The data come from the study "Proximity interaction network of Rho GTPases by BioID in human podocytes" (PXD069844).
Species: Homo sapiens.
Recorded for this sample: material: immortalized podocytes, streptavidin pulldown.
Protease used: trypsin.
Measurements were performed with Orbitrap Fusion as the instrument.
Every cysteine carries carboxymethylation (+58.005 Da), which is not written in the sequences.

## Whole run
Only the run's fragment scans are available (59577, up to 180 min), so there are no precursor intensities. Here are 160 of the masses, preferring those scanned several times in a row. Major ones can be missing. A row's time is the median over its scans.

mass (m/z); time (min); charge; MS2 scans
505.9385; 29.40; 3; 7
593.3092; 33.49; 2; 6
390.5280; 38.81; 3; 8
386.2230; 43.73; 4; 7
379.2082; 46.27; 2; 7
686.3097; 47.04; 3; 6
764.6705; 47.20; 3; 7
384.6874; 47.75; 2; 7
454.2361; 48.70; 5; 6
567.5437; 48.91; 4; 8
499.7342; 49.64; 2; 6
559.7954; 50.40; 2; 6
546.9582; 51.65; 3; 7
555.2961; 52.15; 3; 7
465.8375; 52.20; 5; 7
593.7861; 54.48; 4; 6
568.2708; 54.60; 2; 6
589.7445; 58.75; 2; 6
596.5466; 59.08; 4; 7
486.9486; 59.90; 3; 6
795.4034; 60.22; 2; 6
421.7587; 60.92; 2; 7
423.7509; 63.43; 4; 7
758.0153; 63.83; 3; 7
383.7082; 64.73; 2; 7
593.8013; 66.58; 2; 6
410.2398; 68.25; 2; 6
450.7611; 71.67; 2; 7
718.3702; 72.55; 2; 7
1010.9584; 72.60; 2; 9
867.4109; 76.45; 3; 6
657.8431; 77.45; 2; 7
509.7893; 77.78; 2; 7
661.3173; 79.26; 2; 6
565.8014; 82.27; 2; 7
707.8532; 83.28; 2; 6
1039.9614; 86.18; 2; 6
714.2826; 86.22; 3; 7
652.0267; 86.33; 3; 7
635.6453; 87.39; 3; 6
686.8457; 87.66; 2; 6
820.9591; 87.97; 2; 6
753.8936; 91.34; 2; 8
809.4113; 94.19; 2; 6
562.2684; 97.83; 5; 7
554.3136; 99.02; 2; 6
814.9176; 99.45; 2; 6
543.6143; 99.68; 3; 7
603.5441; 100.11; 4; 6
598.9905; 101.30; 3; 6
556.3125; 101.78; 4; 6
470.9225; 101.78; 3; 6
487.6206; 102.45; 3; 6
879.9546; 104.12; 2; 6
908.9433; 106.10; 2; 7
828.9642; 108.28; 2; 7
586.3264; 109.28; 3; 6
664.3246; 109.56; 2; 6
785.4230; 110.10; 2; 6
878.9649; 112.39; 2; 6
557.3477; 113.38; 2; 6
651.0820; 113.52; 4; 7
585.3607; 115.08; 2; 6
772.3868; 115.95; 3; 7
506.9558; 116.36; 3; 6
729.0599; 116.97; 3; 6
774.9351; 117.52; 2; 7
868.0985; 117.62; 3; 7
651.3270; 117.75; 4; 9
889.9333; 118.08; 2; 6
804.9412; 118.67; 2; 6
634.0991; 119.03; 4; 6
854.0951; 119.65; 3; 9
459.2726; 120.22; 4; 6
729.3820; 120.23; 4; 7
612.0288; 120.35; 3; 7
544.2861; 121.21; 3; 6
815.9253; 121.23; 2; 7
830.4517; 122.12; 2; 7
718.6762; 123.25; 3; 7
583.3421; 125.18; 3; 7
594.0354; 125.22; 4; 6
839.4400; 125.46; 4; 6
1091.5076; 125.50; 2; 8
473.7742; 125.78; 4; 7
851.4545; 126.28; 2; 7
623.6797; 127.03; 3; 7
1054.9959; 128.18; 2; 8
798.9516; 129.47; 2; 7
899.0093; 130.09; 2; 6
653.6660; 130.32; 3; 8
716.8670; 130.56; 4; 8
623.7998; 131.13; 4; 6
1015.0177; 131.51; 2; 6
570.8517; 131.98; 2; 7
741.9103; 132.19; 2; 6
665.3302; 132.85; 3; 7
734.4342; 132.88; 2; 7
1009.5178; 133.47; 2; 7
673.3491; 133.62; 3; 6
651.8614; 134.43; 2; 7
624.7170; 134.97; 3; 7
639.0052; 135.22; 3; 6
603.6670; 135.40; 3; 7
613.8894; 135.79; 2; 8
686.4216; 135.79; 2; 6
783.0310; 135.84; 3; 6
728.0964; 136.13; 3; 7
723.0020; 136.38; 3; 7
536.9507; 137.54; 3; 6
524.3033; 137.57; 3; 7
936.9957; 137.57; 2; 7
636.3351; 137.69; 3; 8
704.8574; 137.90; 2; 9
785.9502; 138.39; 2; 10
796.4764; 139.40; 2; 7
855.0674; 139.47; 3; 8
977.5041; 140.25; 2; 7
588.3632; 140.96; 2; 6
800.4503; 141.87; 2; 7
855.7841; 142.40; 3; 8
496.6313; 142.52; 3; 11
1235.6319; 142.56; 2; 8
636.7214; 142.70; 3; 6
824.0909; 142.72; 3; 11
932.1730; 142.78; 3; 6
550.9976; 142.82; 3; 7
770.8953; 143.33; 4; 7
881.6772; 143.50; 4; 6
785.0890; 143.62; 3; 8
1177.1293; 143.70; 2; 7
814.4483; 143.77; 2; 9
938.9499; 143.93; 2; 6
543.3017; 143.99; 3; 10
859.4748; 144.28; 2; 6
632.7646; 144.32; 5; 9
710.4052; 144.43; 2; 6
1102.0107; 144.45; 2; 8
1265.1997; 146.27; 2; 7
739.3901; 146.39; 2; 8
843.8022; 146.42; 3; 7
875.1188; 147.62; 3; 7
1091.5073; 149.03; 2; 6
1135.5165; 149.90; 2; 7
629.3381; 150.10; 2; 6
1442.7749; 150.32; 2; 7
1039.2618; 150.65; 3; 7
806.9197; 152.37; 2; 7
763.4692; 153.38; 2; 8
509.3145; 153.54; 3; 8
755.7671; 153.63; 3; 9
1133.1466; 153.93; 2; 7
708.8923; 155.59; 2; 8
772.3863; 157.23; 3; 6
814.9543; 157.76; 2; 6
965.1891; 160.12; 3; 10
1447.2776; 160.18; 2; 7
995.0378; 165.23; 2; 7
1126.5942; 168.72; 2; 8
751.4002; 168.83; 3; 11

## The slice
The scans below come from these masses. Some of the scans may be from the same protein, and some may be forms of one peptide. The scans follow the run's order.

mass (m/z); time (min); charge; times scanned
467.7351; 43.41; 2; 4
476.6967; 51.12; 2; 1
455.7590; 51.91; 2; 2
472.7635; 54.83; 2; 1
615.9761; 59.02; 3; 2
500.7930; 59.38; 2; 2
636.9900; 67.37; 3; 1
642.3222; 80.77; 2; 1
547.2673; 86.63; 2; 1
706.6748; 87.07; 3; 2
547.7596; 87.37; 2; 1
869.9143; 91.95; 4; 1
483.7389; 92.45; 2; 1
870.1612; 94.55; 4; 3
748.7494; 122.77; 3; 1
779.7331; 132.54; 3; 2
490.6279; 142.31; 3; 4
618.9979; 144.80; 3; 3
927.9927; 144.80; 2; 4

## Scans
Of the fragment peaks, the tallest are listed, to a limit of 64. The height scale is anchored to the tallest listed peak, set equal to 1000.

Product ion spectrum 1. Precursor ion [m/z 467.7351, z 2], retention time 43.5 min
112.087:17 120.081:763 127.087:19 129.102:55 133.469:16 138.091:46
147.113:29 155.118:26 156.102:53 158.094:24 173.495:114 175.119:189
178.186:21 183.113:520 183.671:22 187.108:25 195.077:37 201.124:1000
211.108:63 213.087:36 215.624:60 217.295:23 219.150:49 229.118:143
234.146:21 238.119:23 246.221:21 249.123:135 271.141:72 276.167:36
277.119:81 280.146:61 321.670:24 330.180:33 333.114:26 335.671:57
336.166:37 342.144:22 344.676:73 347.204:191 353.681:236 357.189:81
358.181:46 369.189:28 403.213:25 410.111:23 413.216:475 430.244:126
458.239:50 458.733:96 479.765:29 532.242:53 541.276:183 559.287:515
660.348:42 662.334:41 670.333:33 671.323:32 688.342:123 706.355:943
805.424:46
Sequence: EVFET[Dehydrated]ATR (prob. 0.90)
Protein: Rho-related GTP-binding protein RhoB (RHOB, P62745)
Interpreted peaks: a2+ (201.124); y6+ (706.355); immonium F (120.081); y5+ (559.287); y4-NH3+ (413.216); y6++ (353.681); y3+ (347.204); y1+ (175.119); y5-H2O+ (541.276); b2+ (229.118); int. FE-CO (249.123); y4+ (430.244); y6-H2O+ (688.342); prec-H2O++ (458.733); int. FE (277.119); y6-H2O++ (344.676); y5-H2O++ (271.141); b2-H2O+ (211.108); y5++ (280.146); y4++ (215.624); y7+ (805.424); b3-H2O+ (358.181); int. ET[Dehydrated]-H2O (195.077); int. ET[Dehydrated] (213.087); y2+ (276.167); y3-NH3+ (330.180); y7++ (403.213); y1-NH3+ (158.094); immonium R-NH3 (112.087)

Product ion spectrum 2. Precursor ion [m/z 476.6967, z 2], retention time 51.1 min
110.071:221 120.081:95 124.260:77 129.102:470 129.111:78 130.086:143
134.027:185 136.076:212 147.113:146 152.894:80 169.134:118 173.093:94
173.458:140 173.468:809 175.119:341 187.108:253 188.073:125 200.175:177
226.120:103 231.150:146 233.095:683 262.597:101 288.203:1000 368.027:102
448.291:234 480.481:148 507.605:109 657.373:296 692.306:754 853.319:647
Sequence: VCCQDIR (prob. 0.95)
Protein: pre-rRNA 2'-O-ribose RNA methyltransferase FTSJ3 (FTSJ3, Q8IY81)
Interpreted peaks: y2+ (288.203); y5+ (692.306); a2+ (233.095); y6+ (853.319); y1+ (175.119)

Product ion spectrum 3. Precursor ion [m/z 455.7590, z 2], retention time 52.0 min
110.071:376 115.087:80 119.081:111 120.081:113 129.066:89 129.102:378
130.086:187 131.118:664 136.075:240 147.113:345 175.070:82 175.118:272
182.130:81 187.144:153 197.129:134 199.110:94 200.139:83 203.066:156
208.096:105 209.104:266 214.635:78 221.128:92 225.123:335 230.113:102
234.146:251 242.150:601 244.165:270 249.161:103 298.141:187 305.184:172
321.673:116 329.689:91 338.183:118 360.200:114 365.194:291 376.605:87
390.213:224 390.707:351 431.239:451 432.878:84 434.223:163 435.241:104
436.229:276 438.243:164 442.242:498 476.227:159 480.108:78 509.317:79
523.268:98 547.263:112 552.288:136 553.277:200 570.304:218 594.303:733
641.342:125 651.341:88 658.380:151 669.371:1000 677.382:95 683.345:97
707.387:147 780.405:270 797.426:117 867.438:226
Sequence: unidentified

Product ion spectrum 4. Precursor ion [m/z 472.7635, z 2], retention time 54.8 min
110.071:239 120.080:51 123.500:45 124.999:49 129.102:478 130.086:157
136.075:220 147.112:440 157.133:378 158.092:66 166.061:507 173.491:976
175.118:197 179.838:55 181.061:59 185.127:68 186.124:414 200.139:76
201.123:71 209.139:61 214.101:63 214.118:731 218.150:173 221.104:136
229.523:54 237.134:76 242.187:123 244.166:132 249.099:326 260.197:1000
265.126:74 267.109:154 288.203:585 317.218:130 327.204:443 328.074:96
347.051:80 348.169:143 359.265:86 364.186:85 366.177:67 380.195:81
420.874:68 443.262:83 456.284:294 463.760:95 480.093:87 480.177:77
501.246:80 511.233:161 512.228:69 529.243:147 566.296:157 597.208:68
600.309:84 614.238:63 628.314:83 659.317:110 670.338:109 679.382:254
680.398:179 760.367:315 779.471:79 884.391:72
Sequence: [Formyl]-HVTYVVAK (prob. 0.90)
Protein: pre-rRNA 2'-O-ribose RNA methyltransferase FTSJ3 (FTSJ3, Q8IY81)
Interpreted peaks: b1+ (166.061); y1-H2O+ (129.102); y1+ (147.112); immonium H (110.071); immonium Y (136.075); y6+ (680.398); y2+ (218.150); b4-H2O+ (511.233); y1-NH3+ (130.086); b4+ (529.243); b3-H2O+ (348.169); y3+ (317.218); prec-H2O++ (463.760); b6++ (364.186); b5+ (628.314); a4+ (501.246); y7+ (779.471); y2-H2O+ (200.139); a2+ (237.134); b2+ (265.126); y2-NH3+ (201.123); b3+ (366.177)

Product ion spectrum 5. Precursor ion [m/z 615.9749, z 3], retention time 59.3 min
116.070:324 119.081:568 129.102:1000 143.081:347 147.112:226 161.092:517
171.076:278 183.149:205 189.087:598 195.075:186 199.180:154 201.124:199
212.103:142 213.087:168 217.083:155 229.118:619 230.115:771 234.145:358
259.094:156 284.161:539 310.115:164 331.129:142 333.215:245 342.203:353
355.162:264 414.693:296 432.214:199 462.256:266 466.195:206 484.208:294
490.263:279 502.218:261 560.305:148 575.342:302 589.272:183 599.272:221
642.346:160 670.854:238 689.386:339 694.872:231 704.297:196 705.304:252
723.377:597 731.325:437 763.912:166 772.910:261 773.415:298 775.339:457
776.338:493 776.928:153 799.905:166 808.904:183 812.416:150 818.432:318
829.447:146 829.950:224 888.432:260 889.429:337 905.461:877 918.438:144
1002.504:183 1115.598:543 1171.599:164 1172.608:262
Sequence: TQEDKEPISENIEVSK (prob. 0.99)
Protein: Shugoshin 2 (SGO2, Q562F6)
Interpreted peaks: y1-H2O+ (129.102); y8+ (905.461); b2+ (230.115); y10+ (1115.598); b6+ (731.325); y2+ (234.145); int. IEV (342.203); y6+ (689.386); y7+ (818.432); y5+ (575.342); b7++ (414.693); y4+ (462.256); int. EDKE (502.218); y8-NH3+ (888.432); y3+ (333.215); y1+ (147.112); y14++ (808.904); b2-NH3+ (213.087); y14-H2O++ (799.905); int. SEN (331.129); b2-H2O+ (212.103)

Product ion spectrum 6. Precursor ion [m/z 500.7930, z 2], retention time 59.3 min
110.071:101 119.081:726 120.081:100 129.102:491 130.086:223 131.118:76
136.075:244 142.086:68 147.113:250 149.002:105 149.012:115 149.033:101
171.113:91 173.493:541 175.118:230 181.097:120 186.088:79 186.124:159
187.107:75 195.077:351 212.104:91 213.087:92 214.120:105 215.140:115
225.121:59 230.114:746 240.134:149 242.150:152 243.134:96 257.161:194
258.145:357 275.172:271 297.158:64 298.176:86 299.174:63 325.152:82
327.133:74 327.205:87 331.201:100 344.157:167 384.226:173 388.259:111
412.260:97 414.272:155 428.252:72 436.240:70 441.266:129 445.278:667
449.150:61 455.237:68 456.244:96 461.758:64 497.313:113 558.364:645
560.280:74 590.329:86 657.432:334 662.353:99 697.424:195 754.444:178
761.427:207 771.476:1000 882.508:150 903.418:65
Sequence: TQNVLGLQK (prob. 0.99)
Protein: Shugoshin 2 (SGO2, Q562F6)
Interpreted peaks: y7+ (771.476); b2+ (230.114); y4+ (445.278); y5+ (558.364); y1-H2O+ (129.102); y2-NH3+ (258.145); y6+ (657.432); y2+ (275.172); y1+ (147.113); y1-NH3+ (130.086); y2-H2O+ (257.161); y7-NH3+ (754.444); int. NVLG (384.226); b3+ (344.157); int. NV-CO (186.124); int. LQ (242.150); y8-NH3+ (882.508); y3+ (388.259); int. NV (214.120); int. LGLQ (412.260); b2-NH3+ (213.087); b2-H2O+ (212.104); int. LG (171.113); int. NVL (327.205); b3-NH3+ (327.133); y4-NH3+ (428.252); int. GLQ (299.174)

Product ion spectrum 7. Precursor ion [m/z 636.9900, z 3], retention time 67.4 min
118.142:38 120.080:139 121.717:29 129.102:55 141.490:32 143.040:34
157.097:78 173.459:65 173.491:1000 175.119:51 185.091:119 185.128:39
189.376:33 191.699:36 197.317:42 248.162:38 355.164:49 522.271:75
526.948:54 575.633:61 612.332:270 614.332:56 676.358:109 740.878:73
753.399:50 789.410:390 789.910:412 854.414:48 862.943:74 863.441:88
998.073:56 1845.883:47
Sequence: SPFPEQPAVSAGERPPSR (prob. 0.90)
Protein: Thrombospondin type-1 domain-containing protein 1 (THSD1, Q9NS62)
Interpreted peaks: y15++ isotope (789.910); y15++ (789.410); y12++ (612.332); immonium F (120.080); b2+ (185.091); y13++ (676.358); y16++ isotope (863.441); a2+ (157.097); y16++ (862.943); y14++ (740.878); y16+++ (575.633); y1+ (175.119); int. PEQ (355.164); b8+ (854.414)

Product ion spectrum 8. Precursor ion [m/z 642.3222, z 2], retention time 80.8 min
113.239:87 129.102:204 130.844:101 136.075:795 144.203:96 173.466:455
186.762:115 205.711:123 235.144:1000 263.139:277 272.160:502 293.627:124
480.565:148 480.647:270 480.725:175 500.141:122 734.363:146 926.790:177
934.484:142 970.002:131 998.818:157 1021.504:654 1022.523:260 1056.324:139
Sequence: YVSSLTEEIS[Formyl]K (prob. 0.30); or YVSSLT[Formyl]EEISK (prob. 0.10)
The site of the modification is ambiguous.
Protein: Protein ERGIC-53 (LMAN1, P49257), if the peptide is right
Interpreted peaks under the best match: a2+ (235.144); immonium Y (136.075); y9+ (1021.504); b2+ (263.139); b9+ (1022.523); y1-H2O+ (129.102); y6+ (734.363); y8+ (934.484)

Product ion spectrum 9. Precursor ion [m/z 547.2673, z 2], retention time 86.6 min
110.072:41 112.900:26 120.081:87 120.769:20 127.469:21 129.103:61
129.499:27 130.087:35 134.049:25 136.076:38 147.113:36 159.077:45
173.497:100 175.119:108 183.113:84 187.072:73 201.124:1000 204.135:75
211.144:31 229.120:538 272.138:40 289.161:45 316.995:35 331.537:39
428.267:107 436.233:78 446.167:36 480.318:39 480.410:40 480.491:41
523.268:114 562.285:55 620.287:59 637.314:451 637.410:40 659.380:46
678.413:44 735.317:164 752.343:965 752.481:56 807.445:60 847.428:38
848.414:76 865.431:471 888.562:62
Sequence: DLIDNSFNR (prob. 0.99)
Protein: pre-rRNA 2'-O-ribose RNA methyltransferase FTSJ3 (FTSJ3, Q8IY81)
Interpreted peaks: a2+ (201.124); y6+ (752.343); b2+ (229.120); y7+ (865.431); y5+ (637.314); y6-NH3+ (735.317); y4+ (523.268); y1+ (175.119); immonium F (120.081); y3+ (436.233); y7-NH3+ (848.414); y5-NH3+ (620.287); y2+ (289.161); y2-NH3+ (272.138); y7-H2O+ (847.428)

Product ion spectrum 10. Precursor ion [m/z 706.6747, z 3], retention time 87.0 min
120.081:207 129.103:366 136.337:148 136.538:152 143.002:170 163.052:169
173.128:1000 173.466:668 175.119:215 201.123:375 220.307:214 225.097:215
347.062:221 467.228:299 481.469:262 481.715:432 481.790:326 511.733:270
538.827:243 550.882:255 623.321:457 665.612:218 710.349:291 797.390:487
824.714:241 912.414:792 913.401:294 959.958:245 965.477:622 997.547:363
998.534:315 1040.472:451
Sequence: SLSEIHSPNIQDSSFDSVR (prob. 0.90)
Protein: Shugoshin 2 (SGO2, Q562F6)
Interpreted peaks: a2+ (173.128); y8+ (912.414); b9+ (965.477); y7+ (797.390); y5+ (623.321); y9+ (1040.472); b2+ (201.123); int. SEIH (467.228); y6+ (710.349); y9-H2O++ (511.733); y1+ (175.119); immonium F (120.081)

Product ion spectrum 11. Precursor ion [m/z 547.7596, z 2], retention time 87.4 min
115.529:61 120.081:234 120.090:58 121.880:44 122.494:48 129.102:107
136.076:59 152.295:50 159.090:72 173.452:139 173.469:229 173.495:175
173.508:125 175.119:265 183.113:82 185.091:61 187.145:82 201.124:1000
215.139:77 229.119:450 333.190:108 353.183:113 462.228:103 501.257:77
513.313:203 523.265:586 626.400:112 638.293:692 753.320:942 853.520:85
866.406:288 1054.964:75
Against scan 9, the neutral mass is about 0.98 Da heavier. Recurring here: scan 9's b2+, y1+ and y4+. Shifted by that mass: scan 9's y5+ to 638.293, y6+ to 753.320, y7+ to 866.406.
Sequence: DLIDN[Deamidated]SFNR (prob. 0.98)
Protein: pre-rRNA 2'-O-ribose RNA methyltransferase FTSJ3 (FTSJ3, Q8IY81)
Interpreted peaks: a2+ (201.124); y6+ (753.320); y5+ (638.293); y4+ (523.265); b2+ (229.119); y7+ (866.406); y1+ (175.119); immonium F (120.081)

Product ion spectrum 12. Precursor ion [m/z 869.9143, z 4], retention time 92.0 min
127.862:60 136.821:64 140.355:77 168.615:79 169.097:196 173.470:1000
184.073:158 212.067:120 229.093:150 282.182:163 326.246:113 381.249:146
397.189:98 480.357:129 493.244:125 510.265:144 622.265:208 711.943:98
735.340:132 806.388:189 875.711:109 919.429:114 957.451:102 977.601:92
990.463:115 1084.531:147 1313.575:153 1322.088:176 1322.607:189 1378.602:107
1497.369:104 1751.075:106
Sequence: NNPAIVIIGNNGQIHYDHQNDGASQALASCQR (prob. 0.60)
Protein: Protein ERGIC-53 (LMAN1, P49257), if the peptide is right
Interpreted peaks: y5+ (622.265); y7+ (806.388); int. PAI (282.182); b2+ (229.093); int. PAIV (381.249); b5+ (510.265); y6+ (735.340); b5-NH3+ (493.244); b2-NH3+ (212.067); int. IVI (326.246); y13+ (1378.602); b4+ (397.189)

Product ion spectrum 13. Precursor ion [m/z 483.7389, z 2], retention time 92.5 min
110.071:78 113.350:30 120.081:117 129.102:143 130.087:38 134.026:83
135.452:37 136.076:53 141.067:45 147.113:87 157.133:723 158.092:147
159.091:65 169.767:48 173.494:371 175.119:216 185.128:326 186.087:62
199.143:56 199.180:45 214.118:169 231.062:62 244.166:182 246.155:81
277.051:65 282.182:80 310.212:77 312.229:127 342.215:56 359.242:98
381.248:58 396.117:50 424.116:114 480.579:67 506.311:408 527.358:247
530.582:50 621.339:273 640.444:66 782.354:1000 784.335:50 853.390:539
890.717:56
Sequence: LACDFLAR (prob. 0.99)
Protein: pre-rRNA 2'-O-ribose RNA methyltransferase FTSJ3 (FTSJ3, Q8IY81)
Interpreted peaks: y6+ (782.354); a2+ (157.133); y7+ (853.390); y4+ (506.311); b2+ (185.128); y5+ (621.339); y1+ (175.119); y1-NH3+ (158.092); immonium F (120.081); int. CDF (424.116); y3+ (359.242); y2+ (246.155); int. CD (277.051); y3-NH3+ (342.215)

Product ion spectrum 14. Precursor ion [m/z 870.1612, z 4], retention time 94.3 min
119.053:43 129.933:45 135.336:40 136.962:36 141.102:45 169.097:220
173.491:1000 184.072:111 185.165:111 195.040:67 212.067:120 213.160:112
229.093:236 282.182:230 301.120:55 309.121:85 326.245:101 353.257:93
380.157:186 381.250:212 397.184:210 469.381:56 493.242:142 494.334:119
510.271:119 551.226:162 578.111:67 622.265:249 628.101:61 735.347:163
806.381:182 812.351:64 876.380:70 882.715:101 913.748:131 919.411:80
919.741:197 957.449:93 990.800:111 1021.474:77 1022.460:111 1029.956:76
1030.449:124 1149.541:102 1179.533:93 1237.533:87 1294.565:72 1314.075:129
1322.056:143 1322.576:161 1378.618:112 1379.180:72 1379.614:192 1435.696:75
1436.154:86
Sequence: NNPAIVIIGNN[Deamidated]GQIHYDHQNDGASQALASCQR (prob. 0.45); or NNPAIVIIGNNGQIHYDHQN[Deamidated]DGASQALASCQR (prob. 0.25); or NNPAIVIIGN[Deamidated]NGQIHYDHQNDGASQALASCQR (prob. 0.10)
The site of the modification is ambiguous.
Protein: Protein ERGIC-53 (LMAN1, P49257), if the peptide is right
Interpreted peaks under the best match: y5+ (622.265); b2+ (229.093); int. PAI (282.182); int. PAIV (381.250); b4+ (397.184); y25+++ isotope (919.741); b4-NH3+ (380.157); y7+ (806.381); y6+ (735.347); y4+ (551.226); y24++ (1322.056); b5-NH3+ (493.242); y18++ isotope (1030.449); b2-NH3+ (212.067); b5+ (510.271); int. PAIVI (494.334); y13+ (1378.618); y11+ (1149.541); int. IVI (326.245); b3-NH3+ (309.121); y25+++ (919.411); y9+ (1021.474); y18++ (1029.956)

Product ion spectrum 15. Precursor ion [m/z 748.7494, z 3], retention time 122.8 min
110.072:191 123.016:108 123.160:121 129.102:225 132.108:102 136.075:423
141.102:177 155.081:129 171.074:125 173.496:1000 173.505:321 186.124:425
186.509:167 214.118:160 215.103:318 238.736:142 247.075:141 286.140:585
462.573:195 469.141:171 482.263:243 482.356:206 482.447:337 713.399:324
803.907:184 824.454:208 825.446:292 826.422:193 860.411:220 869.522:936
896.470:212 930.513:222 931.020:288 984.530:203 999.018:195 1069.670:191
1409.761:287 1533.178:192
Sequence: VDAVLVTHPGADSLPGLNSLLR (prob. 0.90)
Protein: Microtubule-associated protein 1S (MAP1S, Q66K74)
Interpreted peaks: y8+ (869.522); b3+ (286.140); b2+ (215.103); y18++ isotope (931.020); y14+ (1409.761); y18++ (930.513); y16++ (824.454); immonium H (110.072)

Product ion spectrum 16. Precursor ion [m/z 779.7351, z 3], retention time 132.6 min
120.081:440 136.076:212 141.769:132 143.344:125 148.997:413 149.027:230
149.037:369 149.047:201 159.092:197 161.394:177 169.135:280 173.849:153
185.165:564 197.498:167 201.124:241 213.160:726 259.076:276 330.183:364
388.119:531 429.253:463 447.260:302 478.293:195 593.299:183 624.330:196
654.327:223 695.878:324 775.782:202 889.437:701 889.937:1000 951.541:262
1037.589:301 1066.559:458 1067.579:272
Sequence: VIFSIPCEPNLDALIQNQHK (prob. 0.90)
Protein: 5'-3' exoribonuclease 1 (XRN1, Q8IZH2)
Interpreted peaks: y15++ isotope (889.937); b2+ (213.160); y15++ (889.437); a2+ (185.165); int. PCE (388.119); b4-H2O+ (429.253); y9+ (1066.559); immonium F (120.081); y12++ (695.878); b4+ (447.260); int. PC (259.076); y8+ (951.541); int. SI (201.124); y5+ (654.327)

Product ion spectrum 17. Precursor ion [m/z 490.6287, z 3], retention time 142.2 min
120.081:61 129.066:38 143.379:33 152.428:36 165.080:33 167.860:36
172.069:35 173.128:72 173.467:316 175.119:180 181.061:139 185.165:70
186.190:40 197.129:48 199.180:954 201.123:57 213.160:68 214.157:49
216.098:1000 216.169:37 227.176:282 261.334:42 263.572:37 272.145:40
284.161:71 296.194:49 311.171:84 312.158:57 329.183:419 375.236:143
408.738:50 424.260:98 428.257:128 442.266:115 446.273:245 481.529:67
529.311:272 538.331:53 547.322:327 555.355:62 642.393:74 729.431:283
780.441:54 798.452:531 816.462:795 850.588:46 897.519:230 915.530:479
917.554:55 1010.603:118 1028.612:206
Sequence: LISQIVSSIT[Dehydrated]ASLR (prob. 0.65); or LISQIVSS[Dehydrated]ITASLR (prob. 0.20)
The site of the modification is ambiguous.
Protein: Tubulin alpha-1B chain (TUBA1B, P68363) (or a close relative)
Interpreted peaks under the best match: int. SQ (216.098); a2+ (199.180); y8+ (816.462); y8-H2O+ (798.452); y9+ (915.530); int. ISQ (329.183); y7+ (729.431); b2+ (227.176); y5+ (529.311); y4+ (446.273); y9-H2O+ (897.519); y10+ (1028.612); y1+ (175.119); y3+ (375.236); y4-H2O+ (428.257); y10-H2O+ (1010.603); b4+ (442.266); b4-H2O+ (424.260); int. ISQ-H2O (311.171); y6+ (642.393); int. IS-CO (173.128); int. SIT[Dehydrated] (284.161); int. IV-CO (185.165); int. IV (213.160); b5+ (555.355); int. IS (201.123); b5-NH3+ (538.331); y8++ (408.738); b3-H2O+ (296.194); int. IT[Dehydrated] (197.129)

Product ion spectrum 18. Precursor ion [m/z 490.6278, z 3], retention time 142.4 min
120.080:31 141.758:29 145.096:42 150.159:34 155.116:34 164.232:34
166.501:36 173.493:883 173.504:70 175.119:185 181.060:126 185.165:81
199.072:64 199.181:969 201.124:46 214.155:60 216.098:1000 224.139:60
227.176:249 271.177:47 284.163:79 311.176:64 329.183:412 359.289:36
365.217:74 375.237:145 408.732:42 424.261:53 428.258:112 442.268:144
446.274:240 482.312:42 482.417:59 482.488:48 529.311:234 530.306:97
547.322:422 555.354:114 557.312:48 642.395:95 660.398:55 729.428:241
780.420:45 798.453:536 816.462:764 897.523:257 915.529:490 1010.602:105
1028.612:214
Sequence: LISQIVSS[Dehydrated]ITASLR (prob. 0.85)
Protein: Tubulin alpha-1B chain (TUBA1B, P68363) (or a close relative)
Interpreted peaks: int. SQ (216.098); a2+ (199.181); y8+ (816.462); y8-H2O+ (798.453); y9+ (915.529); y5+ (547.322); int. ISQ (329.183); y9-H2O+ (897.523); b2+ (227.176); y7+ (729.428); y4+ (446.274); y5-H2O+ (529.311); y10+ (1028.612); y1+ (175.119); y3+ (375.237); b4+ (442.268); b5+ (555.354); y4-H2O+ (428.258); y10-H2O+ (1010.602); y6-H2O+ (642.395); int. S[Dehydrated]IT (284.163); y7++ (365.217); b4-H2O+ (424.261); y2-NH3+ (271.177); int. IS (201.124); y8++ (408.732)

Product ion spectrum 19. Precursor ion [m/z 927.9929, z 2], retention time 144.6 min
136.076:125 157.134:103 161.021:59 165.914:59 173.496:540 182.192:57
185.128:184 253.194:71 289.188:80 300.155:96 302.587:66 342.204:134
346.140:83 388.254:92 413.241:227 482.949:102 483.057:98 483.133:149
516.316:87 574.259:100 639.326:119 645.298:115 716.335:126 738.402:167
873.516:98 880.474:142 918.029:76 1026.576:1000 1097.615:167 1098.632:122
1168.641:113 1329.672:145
Sequence: ALLDLCAAPGGWLQVAAK (prob. 0.99)
Protein: pre-rRNA 2'-O-ribose RNA methyltransferase FTSJ3 (FTSJ3, Q8IY81)
Interpreted peaks: y10+ (1026.576); b4+ (413.241); b2+ (185.128); y11+ (1097.615); y13+ (1329.672); int. LLD (342.204); int. PGGWLQ (639.326); y12+ (1168.641); a2+ (157.134); y4+ (388.254); y5+ (516.316); y3+ (289.188)

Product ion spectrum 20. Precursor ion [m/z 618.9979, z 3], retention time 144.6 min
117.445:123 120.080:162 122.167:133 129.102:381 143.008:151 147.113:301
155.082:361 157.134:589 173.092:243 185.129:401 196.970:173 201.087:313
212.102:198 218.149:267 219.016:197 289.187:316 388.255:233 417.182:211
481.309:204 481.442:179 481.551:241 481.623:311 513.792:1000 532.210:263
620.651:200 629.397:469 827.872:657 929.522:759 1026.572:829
Same neutral mass as scan 19, at another charge and at about the same time. Shared peaks include scan 19's b2+, y3+, y4+ and y10+.
Sequence: ALLDLCAAPGGWLQVAAK (prob. 0.90)
Protein: pre-rRNA 2'-O-ribose RNA methyltransferase FTSJ3 (FTSJ3, Q8IY81)
Interpreted peaks: y10++ (513.792); y10+ (1026.572); y9+ (929.522); a2+ (157.134); y6+ (629.397); b2+ (185.129); y1-H2O+ (129.102); int. PG (155.082); y3+ (289.187); y1+ (147.113); y2+ (218.149); y4+ (388.255); int. LCAA (417.182); int. PGG (212.102)

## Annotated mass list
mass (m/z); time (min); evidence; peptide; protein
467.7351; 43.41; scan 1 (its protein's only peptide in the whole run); EVFET[Dehydrated]ATR; RHOB (rests on one peptide)
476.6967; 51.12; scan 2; VCCQDIR; FTSJ3
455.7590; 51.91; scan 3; unknown; -
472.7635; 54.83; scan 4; [Formyl]-HVTYVVAK; FTSJ3
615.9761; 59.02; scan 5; TQEDKEPISENIEVSK; SGO2
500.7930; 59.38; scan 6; TQNVLGLQK; SGO2
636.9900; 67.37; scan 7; SPFPEQPAVSAGERPPSR; THSD1
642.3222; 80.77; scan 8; YVSSLTEEIS[Formyl]K (only a guess); LMAN1, if the peptide is right
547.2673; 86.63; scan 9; DLIDNSFNR; FTSJ3
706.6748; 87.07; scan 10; SLSEIHSPNIQDSSFDSVR; SGO2
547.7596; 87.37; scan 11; DLIDN[Deamidated]SFNR; FTSJ3
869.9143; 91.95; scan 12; NNPAIVIIGNNGQIHYDHQNDGASQALASCQR (uncertain); LMAN1, if the peptide is right
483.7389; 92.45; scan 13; LACDFLAR; FTSJ3
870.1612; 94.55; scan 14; NNPAIVIIGNN[Deamidated]GQIHYDHQNDGASQALASCQR (only a guess); LMAN1, if the peptide is right
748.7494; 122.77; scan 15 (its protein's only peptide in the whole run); VDAVLVTHPGADSLPGLNSLLR; MAP1S (rests on one peptide)
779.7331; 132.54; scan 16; VIFSIPCEPNLDALIQNQHK; XRN1
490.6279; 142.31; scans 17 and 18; LISQIVSS[Dehydrated]ITASLR; TUBA1B (or a close relative)
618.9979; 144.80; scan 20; ALLDLCAAPGGWLQVAAK; FTSJ3
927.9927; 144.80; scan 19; ALLDLCAAPGGWLQVAAK; FTSJ3

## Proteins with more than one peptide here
- Scans 2, 4, 9, 11, 13, 19 and 20: 5 peptides of pre-rRNA 2'-O-ribose RNA methyltransferase FTSJ3 (FTSJ3, Q8IY81). These scans cover residues 47-64, 143-150, 292-298, 683-691 and 797-804 of its 847 residues.
- Scans 5, 6 and 10: 3 peptides of Shugoshin 2 (SGO2, Q562F6). These scans cover residues 650-665, 685-693 and 1138-1156 of its 1265 residues.